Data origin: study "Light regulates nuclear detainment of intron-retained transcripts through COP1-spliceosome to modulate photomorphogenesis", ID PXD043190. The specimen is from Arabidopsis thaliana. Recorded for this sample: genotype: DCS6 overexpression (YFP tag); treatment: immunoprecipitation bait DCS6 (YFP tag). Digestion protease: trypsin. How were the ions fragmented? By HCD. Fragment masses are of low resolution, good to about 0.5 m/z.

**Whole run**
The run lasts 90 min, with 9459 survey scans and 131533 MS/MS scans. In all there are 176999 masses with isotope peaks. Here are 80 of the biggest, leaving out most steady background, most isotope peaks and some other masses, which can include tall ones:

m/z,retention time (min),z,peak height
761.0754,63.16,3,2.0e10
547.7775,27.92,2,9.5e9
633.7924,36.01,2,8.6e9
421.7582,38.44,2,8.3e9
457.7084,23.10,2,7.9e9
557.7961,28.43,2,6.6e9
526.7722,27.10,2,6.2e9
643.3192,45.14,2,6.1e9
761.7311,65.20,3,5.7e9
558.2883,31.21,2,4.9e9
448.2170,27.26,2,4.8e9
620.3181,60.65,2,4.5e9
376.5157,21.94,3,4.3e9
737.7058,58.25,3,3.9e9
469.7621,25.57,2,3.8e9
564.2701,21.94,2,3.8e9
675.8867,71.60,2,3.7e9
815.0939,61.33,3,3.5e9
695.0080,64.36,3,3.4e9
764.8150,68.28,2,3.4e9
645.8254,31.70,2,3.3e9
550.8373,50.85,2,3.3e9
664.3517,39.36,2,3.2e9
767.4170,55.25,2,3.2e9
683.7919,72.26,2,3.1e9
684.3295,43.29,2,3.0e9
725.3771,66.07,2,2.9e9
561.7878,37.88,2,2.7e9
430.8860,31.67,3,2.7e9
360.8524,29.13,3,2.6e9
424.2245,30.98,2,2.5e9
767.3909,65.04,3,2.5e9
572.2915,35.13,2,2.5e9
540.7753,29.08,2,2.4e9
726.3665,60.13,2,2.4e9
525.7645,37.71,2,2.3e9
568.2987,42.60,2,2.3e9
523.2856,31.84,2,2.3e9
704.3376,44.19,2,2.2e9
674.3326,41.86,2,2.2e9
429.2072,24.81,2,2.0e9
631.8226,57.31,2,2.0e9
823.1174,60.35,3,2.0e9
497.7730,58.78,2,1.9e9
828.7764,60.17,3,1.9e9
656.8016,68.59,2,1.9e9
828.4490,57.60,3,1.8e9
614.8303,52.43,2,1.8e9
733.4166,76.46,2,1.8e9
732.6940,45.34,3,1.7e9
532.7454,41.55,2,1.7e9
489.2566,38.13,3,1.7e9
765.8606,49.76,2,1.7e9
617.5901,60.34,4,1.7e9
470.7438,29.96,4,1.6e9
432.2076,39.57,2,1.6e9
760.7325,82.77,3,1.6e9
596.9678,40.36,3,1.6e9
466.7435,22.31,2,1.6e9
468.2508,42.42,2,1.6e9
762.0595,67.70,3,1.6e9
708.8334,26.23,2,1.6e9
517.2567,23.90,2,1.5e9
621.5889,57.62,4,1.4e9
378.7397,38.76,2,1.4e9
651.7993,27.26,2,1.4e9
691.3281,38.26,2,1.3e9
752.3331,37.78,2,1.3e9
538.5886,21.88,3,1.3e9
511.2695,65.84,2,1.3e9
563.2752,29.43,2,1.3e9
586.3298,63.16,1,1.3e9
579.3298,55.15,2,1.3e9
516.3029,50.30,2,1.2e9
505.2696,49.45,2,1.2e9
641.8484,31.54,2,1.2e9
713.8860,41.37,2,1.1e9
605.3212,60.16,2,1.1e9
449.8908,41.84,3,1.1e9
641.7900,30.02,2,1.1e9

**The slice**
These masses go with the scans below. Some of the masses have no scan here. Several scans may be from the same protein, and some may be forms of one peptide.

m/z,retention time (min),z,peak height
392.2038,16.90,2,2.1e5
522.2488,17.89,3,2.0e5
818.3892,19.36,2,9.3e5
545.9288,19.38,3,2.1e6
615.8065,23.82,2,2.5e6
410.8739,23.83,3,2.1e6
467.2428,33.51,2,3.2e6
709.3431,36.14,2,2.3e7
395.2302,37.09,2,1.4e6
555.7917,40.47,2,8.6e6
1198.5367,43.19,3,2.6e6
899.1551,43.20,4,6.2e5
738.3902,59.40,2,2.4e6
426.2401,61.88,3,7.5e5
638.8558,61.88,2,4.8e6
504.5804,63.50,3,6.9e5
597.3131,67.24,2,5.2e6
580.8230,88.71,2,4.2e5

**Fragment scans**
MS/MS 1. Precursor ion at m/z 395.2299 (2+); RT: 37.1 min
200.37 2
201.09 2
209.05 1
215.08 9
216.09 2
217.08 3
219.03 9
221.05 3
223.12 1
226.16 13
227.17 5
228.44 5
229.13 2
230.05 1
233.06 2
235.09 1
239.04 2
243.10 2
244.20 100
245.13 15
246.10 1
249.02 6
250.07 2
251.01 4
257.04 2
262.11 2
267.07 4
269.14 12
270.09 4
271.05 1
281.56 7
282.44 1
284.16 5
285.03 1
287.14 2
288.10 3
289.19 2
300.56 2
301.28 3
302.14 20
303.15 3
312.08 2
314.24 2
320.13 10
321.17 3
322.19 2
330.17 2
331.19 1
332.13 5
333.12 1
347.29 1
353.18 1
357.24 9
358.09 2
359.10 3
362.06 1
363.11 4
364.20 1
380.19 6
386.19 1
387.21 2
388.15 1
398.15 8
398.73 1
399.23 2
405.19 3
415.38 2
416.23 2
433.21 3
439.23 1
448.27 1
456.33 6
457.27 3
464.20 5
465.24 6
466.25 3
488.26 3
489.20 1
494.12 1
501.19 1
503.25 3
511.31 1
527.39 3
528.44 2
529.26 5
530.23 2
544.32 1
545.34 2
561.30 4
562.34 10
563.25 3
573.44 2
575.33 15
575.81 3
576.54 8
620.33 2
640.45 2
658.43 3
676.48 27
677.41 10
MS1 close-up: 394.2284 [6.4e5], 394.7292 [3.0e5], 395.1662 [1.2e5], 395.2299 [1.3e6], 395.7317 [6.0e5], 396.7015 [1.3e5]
Sequences that fit:
1. ITSMLPK - very strong, 99%
Peaks accounted for:
mz,ion
215.08,b2
226.16,y2-H2O
244.20,y2
284.16,b3-H2O
302.14,b3
357.24,y3
358.09,y3+i
433.21,b4
488.26,y4
575.33,y5
676.48,y6
677.41,y6+i

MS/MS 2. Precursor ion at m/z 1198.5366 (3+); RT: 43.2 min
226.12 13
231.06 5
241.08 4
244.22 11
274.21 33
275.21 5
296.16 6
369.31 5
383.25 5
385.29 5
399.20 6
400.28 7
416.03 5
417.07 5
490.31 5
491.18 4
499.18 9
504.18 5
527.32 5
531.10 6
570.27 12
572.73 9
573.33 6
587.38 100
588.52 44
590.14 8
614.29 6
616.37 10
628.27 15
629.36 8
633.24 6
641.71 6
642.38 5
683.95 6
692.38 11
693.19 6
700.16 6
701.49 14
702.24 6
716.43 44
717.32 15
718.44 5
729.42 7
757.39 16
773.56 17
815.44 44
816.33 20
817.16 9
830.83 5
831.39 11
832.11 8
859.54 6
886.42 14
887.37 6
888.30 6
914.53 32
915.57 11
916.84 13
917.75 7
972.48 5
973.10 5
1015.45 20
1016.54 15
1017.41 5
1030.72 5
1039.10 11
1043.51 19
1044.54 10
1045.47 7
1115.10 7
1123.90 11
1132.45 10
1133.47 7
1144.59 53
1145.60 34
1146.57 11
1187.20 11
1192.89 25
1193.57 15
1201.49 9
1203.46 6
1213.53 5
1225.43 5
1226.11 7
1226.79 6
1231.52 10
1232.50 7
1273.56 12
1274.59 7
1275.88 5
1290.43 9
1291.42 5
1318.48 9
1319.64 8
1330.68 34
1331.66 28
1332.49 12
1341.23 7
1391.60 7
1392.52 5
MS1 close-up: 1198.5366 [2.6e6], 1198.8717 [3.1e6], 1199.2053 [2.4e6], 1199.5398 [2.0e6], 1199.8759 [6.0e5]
Sequences that fit:
1. WGRVEEEEESSTVNEGDDKSGETEVVEPSEVR - very strong, 99%
Peaks accounted for:
mz,ion
226.12,b2-H2O
244.22,b2
274.21,y2
383.25,b3-NH3
385.29,y3-H2O
400.28,b3
490.31,y4
570.27,y5-NH3
572.73,b9^2 or y10^2
587.38,y5
588.52,y5+i
616.37,b10^2
628.27,b5
629.36,b5+i
716.43,y6
717.32,y6+i
729.42,a6
757.39,b6
773.56,y14^2
815.44,y7
816.33,y7+i
886.42,b7
887.37,b7+i
914.53,y8
915.57,y8+i
916.84,y17^2
1015.45,b8
1016.54,b8+i
1043.51,y9
1044.54,y9+i
1132.45,b20^2
1144.59,y10
1145.60,y10+i
1192.89,prec-H2O^3
1213.53,b10-H2O
1231.52,b10
1232.50,b10+i
1273.56,y11
1274.59,y11+i
1290.43,y24^2
1318.48,b11
1319.64,b11+i
1330.68,y12
1331.66,y12+i
1391.60,a12

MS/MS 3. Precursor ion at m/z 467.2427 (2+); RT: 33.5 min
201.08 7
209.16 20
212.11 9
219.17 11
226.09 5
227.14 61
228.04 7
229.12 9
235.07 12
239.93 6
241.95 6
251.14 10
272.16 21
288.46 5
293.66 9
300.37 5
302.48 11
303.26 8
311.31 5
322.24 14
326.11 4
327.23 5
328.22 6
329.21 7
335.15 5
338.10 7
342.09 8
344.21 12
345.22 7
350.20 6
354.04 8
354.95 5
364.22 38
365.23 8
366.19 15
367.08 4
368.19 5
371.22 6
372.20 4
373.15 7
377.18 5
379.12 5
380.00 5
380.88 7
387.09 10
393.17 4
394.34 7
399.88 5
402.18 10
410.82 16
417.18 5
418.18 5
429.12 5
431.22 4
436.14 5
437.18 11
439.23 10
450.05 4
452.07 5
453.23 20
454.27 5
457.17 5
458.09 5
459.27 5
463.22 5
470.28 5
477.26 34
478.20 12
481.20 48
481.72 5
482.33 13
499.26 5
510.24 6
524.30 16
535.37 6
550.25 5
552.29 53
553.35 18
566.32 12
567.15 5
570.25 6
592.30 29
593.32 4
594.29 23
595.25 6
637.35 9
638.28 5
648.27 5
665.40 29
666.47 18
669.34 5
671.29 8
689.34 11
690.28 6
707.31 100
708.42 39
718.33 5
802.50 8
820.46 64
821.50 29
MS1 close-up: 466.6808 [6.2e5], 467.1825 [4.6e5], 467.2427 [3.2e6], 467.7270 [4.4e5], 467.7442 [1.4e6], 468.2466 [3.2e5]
Sequences that fit:
1. ILDDLHAH - very strong, 99%
Peaks accounted for:
mz,ion
209.16,b2-H2O
227.14,y2 or b2
364.22,y3
365.23,y3+i
410.82,y7^2
439.23,b4-H2O
457.17,b4
477.26,y4
478.20,y4+i
552.29,b5-H2O
553.35,b5-H2O+i
570.25,b5
592.30,y5
593.32,y5+i
689.34,b6-H2O or y6-H2O
707.31,y6
708.42,y6+i
820.46,y7
821.50,y7+i

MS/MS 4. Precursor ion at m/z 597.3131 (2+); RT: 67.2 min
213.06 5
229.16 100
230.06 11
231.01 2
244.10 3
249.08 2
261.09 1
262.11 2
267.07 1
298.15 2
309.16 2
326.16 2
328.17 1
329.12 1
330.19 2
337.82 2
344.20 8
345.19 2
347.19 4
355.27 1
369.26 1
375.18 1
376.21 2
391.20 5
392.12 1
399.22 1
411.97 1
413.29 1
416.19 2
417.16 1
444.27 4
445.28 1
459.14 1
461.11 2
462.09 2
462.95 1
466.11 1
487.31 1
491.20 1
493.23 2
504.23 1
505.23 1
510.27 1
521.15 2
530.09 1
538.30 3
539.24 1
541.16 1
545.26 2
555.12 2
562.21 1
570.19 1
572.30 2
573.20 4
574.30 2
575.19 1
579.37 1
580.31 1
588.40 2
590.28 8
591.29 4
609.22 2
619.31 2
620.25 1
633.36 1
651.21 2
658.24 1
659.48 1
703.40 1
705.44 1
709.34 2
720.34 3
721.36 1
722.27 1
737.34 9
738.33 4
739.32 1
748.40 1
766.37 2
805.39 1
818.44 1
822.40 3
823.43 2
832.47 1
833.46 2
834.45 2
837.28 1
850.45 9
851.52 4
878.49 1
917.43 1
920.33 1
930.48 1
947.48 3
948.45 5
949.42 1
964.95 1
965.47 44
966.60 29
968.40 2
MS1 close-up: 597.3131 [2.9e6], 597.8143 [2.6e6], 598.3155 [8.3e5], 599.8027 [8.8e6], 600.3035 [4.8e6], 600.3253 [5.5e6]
Sequences that fit:
1. KAFNEFLDPL - very strong, 99%
Peaks accounted for:
mz,ion
229.16,y2
326.16,y3-H2O
344.20,y3
347.19,b3
444.27,b4-NH3
445.28,b4-NH3+i
573.20,b5-NH3
574.30,b5-NH3+i
590.28,b5
720.34,b6-NH3
721.36,b6-NH3+i
737.34,b6
738.33,b6+i
833.46,b7-NH3
850.45,b7
851.52,b7+i
947.48,b8-H2O
948.45,b8-NH3
949.42,b8-NH3+i
965.47,b8
966.60,b8+i

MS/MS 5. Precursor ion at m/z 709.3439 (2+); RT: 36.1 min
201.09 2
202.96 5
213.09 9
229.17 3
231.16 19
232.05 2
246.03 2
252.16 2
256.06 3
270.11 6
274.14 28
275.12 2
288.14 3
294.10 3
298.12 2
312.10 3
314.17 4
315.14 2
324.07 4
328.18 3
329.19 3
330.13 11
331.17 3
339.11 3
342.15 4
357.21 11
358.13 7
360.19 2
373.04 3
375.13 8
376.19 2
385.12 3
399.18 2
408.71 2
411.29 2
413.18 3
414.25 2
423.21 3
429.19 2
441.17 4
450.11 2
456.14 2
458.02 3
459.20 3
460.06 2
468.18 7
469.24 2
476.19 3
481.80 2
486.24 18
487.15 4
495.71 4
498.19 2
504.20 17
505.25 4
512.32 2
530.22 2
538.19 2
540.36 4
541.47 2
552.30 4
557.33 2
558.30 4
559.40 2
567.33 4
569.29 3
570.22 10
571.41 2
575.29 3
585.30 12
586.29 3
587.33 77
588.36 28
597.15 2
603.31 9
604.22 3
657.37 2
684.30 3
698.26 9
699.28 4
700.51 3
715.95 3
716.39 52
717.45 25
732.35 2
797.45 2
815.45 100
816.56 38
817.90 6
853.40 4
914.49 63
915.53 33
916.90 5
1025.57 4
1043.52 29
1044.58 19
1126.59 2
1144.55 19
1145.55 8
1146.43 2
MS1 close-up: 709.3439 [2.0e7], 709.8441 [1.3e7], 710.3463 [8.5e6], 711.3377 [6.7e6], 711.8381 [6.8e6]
Compared with scan 2, the neutral mass is about 2175.91 Da lighter. Recurring here: scan 2's y5, y6, y7, y8 and y9.
Sequences that fit:
1. SGETEVVEPSEVR - very strong, 99%
Peaks accounted for:
mz,ion
256.06,b3-H2O
274.14,b3 or y2
357.21,b4-H2O
375.13,b4
376.19,b4+i
476.19,a5
486.24,b5-H2O
487.15,b5-H2O+i
504.20,b5
505.25,b5+i
569.29,y5-H2O
570.22,y5-NH3
571.41,y5-NH3+i
575.29,a6
585.30,b6-H2O
586.29,b6-H2O+i
587.33,y5
588.36,y5+i
603.31,b6
604.22,b6+i
684.30,b7-H2O
698.26,y6-H2O
716.39,y6
717.45,y6+i
797.45,y7-H2O
815.45,y7
816.56,y7+i
914.49,y8
915.53,y8+i
1025.57,y9-H2O
1043.52,y9
1044.58,y9+i
1144.55,y10 or b11

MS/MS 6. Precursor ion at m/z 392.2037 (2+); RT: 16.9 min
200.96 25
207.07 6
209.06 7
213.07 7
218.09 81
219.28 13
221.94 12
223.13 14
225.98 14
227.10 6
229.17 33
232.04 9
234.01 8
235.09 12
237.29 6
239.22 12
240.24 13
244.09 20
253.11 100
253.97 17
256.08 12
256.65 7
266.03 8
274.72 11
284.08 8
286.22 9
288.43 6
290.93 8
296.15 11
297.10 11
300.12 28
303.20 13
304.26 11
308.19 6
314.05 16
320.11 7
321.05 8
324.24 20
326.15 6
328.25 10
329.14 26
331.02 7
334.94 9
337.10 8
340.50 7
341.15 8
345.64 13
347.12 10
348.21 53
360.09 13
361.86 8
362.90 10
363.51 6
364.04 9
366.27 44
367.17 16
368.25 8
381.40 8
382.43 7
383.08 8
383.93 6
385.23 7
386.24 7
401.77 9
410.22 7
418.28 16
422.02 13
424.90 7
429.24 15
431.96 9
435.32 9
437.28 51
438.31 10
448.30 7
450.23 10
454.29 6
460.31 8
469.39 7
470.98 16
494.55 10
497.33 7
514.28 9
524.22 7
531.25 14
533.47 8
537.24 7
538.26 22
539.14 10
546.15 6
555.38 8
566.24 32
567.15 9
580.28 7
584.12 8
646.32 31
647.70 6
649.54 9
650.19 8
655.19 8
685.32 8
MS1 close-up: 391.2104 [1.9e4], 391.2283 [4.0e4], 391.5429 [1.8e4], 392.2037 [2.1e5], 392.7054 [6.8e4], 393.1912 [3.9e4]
Sequences that fit:
1. HDLAEAK - strong, 95%
Peaks accounted for:
mz,ion
218.09,y2
235.09,b2-H2O
253.11,b2
347.12,y3
348.21,b3-H2O
366.27,b3
418.28,y4
437.28,b4
438.31,b4+i
531.25,y5
566.24,b5
567.15,b5+i
646.32,y6

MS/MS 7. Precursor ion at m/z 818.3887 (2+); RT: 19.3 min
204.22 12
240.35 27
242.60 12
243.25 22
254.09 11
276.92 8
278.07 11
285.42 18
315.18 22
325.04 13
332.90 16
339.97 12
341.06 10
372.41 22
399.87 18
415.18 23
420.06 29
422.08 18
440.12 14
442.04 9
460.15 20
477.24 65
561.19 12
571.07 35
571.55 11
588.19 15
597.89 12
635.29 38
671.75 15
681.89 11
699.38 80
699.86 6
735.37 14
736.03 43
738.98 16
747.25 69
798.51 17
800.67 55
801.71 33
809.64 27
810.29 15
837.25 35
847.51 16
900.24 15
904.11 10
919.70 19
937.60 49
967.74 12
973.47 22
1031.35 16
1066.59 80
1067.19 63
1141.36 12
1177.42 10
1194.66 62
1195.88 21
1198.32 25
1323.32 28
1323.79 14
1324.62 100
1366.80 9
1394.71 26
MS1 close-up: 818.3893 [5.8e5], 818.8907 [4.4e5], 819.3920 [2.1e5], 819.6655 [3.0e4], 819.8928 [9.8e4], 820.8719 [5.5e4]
Sequences that fit:
1. AAVAEKETTEEGSGEK - very strong, 99%
Peaks accounted for:
mz,ion
315.18,y3-H2O
420.06,y4
477.24,y5
597.89,y11^2
699.38,b7
735.37,y7
747.25,y14^2
800.67,b8
801.71,b8+i
809.64,prec-H2O^2
810.29,prec-NH3^2
937.60,y9
1066.59,y10
1194.66,y11
1323.79,y12
1394.71,y13

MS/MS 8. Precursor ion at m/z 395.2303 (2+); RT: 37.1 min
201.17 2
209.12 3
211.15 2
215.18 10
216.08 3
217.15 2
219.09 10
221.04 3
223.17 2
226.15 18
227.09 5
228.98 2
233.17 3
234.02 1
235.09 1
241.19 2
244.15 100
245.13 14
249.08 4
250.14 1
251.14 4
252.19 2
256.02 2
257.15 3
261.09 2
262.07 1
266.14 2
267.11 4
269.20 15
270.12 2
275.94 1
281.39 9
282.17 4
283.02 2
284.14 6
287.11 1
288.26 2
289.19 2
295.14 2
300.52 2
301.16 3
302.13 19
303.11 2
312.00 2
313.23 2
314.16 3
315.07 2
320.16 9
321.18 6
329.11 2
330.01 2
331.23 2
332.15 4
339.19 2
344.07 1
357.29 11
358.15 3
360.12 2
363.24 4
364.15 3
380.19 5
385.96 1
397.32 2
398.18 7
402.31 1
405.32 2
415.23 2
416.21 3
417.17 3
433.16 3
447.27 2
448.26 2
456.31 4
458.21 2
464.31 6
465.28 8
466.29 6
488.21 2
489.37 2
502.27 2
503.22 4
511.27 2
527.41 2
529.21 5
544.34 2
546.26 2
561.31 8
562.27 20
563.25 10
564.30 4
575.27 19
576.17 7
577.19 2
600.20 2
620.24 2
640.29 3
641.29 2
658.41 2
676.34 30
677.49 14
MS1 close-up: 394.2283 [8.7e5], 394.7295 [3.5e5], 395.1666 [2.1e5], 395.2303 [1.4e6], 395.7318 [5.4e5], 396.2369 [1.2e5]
Same precursor as scan 1 and at about the same time. Shared peaks include that scan's b2, b3, b4, y2, y3, y4, y5 and y6.
Sequences that fit:
1. ITSMLPK - very strong, 99%
Peaks accounted for:
mz,ion
215.18,b2
226.15,y2-H2O
244.15,y2
284.14,b3-H2O
302.13,b3
357.29,y3
358.15,y3+i
433.16,b4
488.21,y4
575.27,y5
576.17,y5+i
676.34,y6
677.49,y6+i

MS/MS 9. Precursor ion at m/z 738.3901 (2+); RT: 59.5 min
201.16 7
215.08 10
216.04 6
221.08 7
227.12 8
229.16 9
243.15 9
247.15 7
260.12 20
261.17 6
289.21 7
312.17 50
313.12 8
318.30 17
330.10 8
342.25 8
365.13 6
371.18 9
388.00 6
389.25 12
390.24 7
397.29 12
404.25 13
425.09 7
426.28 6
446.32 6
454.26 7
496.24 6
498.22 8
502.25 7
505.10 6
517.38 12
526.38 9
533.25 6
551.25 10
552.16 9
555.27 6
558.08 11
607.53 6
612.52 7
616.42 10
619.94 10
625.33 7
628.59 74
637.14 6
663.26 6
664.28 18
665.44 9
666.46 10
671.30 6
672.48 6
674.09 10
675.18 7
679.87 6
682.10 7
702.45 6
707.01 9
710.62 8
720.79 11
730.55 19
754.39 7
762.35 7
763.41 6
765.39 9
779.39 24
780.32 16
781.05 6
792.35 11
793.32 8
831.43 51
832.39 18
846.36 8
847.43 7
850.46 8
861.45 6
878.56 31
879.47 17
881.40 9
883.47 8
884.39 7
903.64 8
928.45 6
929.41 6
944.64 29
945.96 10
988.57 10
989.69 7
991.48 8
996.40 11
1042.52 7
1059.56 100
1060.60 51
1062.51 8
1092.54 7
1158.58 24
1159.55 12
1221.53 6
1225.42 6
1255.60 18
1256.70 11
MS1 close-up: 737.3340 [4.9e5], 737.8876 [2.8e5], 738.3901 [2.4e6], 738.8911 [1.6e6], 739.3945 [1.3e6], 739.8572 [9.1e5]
Sequences that fit:
1. GYPVDITNNIELK - very strong, 99%
Peaks accounted for:
mz,ion
221.08,b2
243.15,y2-NH3
260.12,y2
318.30,b3
371.18,y3-H2O
389.25,y3
502.25,y4
616.42,y5
628.59,y11^2
730.55,y6
831.43,y7
832.39,y7+i
944.64,y8
1042.52,y9-NH3
1059.56,y9
1060.60,y9+i
1158.58,y10
1159.55,y10+i
1255.60,y11
1256.70,y11+i

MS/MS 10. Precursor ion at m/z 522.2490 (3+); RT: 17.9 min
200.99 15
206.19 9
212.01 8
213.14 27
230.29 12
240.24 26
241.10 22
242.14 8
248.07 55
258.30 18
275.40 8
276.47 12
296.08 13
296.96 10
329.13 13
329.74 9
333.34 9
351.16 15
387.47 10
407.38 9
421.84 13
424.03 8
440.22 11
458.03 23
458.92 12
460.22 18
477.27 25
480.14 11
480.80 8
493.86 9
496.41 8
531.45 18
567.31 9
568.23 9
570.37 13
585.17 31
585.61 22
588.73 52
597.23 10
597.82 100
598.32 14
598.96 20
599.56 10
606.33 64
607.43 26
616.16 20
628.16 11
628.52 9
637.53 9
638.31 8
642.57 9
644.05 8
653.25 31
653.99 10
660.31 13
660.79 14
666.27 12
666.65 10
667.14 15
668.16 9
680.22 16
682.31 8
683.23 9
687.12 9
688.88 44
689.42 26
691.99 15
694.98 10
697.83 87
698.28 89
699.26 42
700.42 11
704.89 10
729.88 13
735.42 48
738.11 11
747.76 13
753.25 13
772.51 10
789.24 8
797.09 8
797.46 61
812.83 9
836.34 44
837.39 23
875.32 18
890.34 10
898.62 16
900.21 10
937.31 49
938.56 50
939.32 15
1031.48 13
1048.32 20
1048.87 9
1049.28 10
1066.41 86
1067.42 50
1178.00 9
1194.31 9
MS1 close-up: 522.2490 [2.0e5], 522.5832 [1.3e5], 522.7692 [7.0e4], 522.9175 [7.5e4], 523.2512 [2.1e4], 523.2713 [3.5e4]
Compared with scan 7, the neutral mass is about 71.04 Da lighter. Shared peaks include scan 7's y5, y7, y9, y10 and y11^2.
Sequences that fit:
1. AVAEKETTEEGSGEK - very strong, 99%
Peaks accounted for:
mz,ion
333.34,y3
477.27,y5
597.82,y11^2
606.33,y6
607.43,y6+i
698.28,y13^2
735.42,y7
836.34,y8
837.39,y8+i
937.31,y9
1066.41,y10
1067.42,y10+i

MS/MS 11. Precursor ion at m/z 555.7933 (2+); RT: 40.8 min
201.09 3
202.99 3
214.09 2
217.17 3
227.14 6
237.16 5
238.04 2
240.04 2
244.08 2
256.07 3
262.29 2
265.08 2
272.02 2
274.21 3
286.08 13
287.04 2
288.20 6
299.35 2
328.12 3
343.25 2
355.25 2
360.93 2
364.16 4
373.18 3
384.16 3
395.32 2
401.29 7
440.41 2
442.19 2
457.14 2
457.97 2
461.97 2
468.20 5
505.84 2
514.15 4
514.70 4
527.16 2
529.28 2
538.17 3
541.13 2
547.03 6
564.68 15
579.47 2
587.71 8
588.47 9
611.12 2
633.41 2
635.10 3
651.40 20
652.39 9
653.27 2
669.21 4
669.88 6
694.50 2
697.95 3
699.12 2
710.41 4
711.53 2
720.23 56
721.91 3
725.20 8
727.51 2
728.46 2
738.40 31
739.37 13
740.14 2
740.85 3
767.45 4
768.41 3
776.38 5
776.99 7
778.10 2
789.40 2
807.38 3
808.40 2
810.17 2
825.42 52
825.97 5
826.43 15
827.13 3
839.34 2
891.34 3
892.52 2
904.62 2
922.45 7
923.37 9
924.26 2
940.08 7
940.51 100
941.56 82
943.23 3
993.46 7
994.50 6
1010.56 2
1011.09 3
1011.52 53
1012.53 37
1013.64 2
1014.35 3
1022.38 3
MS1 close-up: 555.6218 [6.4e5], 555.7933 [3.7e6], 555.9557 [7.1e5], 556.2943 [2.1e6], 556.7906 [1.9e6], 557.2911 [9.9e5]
Sequences that fit:
1. VADSSSYLIR - very strong, 99%
Peaks accounted for:
mz,ion
286.08,b3
288.20,y2
373.18,b4
401.29,y3
442.19,b5-H2O
529.28,b6-H2O
633.41,y5-H2O
651.40,y5
652.39,y5+i
710.41,b7
738.40,y6
739.37,y6+i
807.38,y7-H2O
825.42,y7
922.45,y8-H2O
923.37,y8-NH3
924.26,y8-NH3+i
940.51,y8
993.46,y9-H2O
1011.52,y9
1012.53,y9+i

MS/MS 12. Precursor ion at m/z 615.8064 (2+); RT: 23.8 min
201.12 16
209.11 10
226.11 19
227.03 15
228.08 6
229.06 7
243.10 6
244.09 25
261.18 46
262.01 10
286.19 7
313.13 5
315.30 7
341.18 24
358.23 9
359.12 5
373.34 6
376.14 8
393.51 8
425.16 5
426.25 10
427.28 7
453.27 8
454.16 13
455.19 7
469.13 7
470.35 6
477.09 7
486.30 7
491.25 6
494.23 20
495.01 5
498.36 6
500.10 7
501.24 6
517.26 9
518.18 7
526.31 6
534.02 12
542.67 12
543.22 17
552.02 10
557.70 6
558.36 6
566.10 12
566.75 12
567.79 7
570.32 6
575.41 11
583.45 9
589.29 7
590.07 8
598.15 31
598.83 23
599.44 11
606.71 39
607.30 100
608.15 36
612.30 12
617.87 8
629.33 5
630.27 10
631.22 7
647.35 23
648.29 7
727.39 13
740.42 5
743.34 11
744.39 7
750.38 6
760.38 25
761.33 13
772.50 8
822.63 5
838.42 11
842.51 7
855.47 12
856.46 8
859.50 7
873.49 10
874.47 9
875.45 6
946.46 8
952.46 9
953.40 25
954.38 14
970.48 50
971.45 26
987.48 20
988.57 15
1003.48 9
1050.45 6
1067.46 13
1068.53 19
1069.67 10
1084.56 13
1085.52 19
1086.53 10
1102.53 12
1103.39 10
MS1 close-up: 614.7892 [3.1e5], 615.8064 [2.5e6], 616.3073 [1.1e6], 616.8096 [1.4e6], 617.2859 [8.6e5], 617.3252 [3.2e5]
Sequences that fit:
1. QDNLIRDDNK - very strong, 99%
Peaks accounted for:
mz,ion
226.11,b2-H2O
243.10,y2-H2O
244.09,b2
261.18,y2
341.18,b3-NH3
358.23,b3 or y3-H2O
376.14,y3
453.27,b4-H2O
454.16,b4-NH3
491.25,y4
494.23,y8^2
552.02,y9^2
606.71,prec-H2O^2
629.33,y5-H2O
630.27,y5-NH3
647.35,y5
648.29,y5+i
740.42,b6
743.34,y6-NH3
760.38,y6
761.33,y6+i
838.42,b7-NH3
855.47,b7
873.49,y7
952.46,b8-H2O
953.40,b8-NH3
954.38,b8-NH3+i
970.48,b8
971.45,b8+i
987.48,y8
988.57,y8+i
1067.46,b9-NH3
1084.56,b9
1085.52,y9-NH3
1086.53,y9-NH3+i
1102.53,y9
1103.39,y9+i

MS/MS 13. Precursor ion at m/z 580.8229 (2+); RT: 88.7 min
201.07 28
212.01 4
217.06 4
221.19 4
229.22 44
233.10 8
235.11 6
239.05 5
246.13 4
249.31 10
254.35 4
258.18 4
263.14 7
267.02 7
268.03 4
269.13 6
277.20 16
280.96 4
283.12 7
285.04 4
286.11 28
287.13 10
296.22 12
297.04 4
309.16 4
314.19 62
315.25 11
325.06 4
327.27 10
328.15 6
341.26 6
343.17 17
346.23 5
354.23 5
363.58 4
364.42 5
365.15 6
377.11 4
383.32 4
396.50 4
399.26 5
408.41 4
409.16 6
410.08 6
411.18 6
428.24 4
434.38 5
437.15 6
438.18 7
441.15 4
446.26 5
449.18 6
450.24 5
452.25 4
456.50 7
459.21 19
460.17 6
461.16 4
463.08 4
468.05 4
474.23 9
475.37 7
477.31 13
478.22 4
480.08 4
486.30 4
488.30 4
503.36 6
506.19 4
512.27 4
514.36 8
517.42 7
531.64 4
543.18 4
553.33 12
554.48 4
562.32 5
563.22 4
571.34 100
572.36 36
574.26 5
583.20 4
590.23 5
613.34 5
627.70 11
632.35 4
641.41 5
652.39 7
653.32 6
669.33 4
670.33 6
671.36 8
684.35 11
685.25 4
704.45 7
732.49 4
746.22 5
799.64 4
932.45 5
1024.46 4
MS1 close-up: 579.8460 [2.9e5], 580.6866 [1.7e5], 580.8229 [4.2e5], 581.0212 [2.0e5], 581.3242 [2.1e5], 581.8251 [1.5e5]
Sequences that fit:
1. SILYIPGMGPL - very strong, 99%
Peaks accounted for:
mz,ion
201.07,b2
229.22,y2
286.11,y3 or a3
296.22,b3-H2O
314.19,b3
459.21,b4-H2O
460.17,b4-H2O+i
474.23,y5
477.31,b4
478.22,b4+i
571.34,y6
684.35,y7
685.25,y7+i
932.45,b9

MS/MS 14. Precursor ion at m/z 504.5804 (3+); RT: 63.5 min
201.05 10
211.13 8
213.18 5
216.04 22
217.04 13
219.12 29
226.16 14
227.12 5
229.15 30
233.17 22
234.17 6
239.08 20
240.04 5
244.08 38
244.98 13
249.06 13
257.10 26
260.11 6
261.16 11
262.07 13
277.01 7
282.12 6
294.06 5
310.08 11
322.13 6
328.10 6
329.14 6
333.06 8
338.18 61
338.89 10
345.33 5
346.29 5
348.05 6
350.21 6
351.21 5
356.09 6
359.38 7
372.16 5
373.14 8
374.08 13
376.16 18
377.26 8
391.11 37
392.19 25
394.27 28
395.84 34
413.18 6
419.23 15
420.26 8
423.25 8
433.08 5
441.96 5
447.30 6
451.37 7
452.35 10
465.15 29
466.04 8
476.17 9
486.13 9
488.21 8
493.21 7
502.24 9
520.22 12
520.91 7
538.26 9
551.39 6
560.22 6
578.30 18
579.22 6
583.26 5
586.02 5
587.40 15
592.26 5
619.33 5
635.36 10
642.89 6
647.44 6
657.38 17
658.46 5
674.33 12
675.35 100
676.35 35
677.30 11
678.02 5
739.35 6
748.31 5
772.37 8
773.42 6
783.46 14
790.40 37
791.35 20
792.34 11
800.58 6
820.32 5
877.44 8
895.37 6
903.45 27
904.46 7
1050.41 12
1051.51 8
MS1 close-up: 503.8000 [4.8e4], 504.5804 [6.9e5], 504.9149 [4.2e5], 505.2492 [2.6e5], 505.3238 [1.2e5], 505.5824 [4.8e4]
Sequences that fit:
1. AFNEFLDPLAHTH - very strong, 99%
Peaks accounted for:
mz,ion
201.05,b2-H2O
219.12,b2
233.17,y4^2
239.08,y2-H2O
257.10,y2
333.06,b3
338.18,y6^2
376.16,y3-H2O
394.27,y3
395.84,y7^2
419.23,b7^2
452.35,y8^2
465.15,y4
466.04,y4+i
578.30,y5
579.22,y5+i
592.26,b5-NH3
647.44,y11^2
657.38,y6-H2O
658.46,y6-H2O+i
675.35,y6
676.35,y6+i
772.37,y7-H2O
790.40,y7
791.35,y7+i
903.45,y8
904.46,y8+i
1050.41,y9
1051.51,y9+i

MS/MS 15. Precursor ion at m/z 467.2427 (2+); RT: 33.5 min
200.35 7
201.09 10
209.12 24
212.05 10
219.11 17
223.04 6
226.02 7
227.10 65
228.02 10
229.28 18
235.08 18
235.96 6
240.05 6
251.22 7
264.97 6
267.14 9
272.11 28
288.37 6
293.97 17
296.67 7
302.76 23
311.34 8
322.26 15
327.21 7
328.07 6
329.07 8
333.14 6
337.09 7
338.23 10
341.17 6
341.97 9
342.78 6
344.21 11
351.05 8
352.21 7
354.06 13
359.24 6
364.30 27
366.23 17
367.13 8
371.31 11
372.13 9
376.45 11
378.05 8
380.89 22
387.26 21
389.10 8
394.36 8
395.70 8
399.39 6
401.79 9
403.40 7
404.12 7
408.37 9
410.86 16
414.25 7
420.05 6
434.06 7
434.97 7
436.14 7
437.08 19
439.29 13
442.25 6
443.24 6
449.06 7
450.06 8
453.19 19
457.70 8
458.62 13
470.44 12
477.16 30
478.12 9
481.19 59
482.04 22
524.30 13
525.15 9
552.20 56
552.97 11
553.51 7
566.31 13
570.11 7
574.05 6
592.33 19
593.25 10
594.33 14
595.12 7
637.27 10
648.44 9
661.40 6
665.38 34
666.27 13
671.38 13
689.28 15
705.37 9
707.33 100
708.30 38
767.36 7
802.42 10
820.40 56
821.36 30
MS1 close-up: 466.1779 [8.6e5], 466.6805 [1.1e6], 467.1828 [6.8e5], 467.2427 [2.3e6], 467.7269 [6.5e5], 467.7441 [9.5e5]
Same precursor as scan 3 and at about the same time. The peaks in common include scan 3's y3, y4, y5, y6, y7 and y7^2.
Sequences that fit:
1. ILDDLHAH - very strong, 98%
Peaks accounted for:
mz,ion
209.12,b2-H2O or y2-H2O
227.10,y2
296.67,y5^2
364.30,y3
410.86,y7^2
477.16,y4
478.12,y4+i
552.20,b5-H2O
592.33,y5
593.25,y5+i
689.28,y6-H2O or b6-H2O
707.33,y6
708.30,y6+i
802.42,y7-H2O
820.40,y7
821.36,y7+i

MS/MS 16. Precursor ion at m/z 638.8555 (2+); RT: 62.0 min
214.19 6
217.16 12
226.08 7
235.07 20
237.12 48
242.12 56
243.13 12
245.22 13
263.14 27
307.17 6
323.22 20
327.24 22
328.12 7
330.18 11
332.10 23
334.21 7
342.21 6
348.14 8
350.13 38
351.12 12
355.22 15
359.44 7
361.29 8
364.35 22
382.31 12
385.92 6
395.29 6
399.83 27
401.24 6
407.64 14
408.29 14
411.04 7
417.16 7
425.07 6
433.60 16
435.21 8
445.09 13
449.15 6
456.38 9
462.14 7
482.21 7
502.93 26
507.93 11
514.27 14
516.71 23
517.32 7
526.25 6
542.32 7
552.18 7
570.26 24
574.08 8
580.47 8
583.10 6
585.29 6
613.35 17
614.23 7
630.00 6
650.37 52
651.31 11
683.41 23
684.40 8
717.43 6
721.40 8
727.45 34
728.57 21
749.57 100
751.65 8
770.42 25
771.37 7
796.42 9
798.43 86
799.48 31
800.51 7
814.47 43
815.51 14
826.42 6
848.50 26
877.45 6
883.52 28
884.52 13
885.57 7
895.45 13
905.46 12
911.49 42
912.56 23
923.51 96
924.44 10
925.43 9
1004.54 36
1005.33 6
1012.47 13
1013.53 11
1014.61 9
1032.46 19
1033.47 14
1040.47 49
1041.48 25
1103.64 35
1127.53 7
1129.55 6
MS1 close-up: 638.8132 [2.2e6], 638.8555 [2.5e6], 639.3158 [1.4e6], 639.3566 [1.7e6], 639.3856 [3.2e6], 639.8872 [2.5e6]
Sequences that fit:
1. FDSLPHVVHIL - strong, 90%
Peaks accounted for:
mz,ion
235.07,a2
245.22,y2
263.14,b2
332.10,b3-H2O
350.13,b3
351.12,b3+i
359.44,y6^2
382.31,y3
435.21,a4
445.09,b4-H2O
507.93,y9^2 or b9-H2O^2
542.32,b5-H2O
580.47,y5
630.00,prec-H2O^2
717.43,y6
796.42,b7
814.47,y7
815.51,y7+i
877.45,b8-H2O
895.45,b8
1032.46,b9
1033.47,b9+i
1127.53,b10-H2O
1129.55,y10

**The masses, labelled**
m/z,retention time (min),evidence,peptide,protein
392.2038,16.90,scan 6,HDLAEAK,SEC8
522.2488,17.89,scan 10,AVAEKETTEEGSGEK,HSP90-5
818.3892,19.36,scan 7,AAVAEKETTEEGSGEK,HSP90-5
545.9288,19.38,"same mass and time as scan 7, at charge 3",AAVAEKETTEEGSGEK,HSP90-5
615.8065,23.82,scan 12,QDNLIRDDNK,SEC8
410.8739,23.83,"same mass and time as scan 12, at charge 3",QDNLIRDDNK,SEC8
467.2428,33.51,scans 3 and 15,ILDDLHAH,SEC8
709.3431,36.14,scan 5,SGETEVVEPSEVR,HSP90-5
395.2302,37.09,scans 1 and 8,ITSMLPK,SEC8
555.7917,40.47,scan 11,VADSSSYLIR,HSP90-5
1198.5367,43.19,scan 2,WGRVEEEEESSTVNEGDDKSGETEVVEPSEVR,HSP90-5
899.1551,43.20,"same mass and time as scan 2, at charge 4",WGRVEEEEESSTVNEGDDKSGETEVVEPSEVR,HSP90-5
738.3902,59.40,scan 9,GYPVDITNNIELK,PAP12
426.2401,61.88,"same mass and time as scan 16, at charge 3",FDSLPHVVHIL,SEC8
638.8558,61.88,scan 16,FDSLPHVVHIL,SEC8
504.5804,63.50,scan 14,AFNEFLDPLAHTH,HSP90-5
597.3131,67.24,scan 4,KAFNEFLDPL,HSP90-5
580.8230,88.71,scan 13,SILYIPGMGPL,HSP90-5

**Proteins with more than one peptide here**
- Scans 1, 3, 6, 8, 12, 15 and 16: 5 peptides of Exocyst complex component SEC8 (SEC8, Q93YU5). These scans cover residues 32-42, 102-108, 200-207, 626-632 and 805-814 of its 1053 residues.
- Scans 2, 4, 5, 7, 10, 11, 13 and 14: 8 peptides of Heat shock protein 90-5, chloroplastic (HSP90-5, Q9SIF2). These scans cover residues 63-78, 229-238, 354-367, 378-388 and 741-772 of its 780 residues.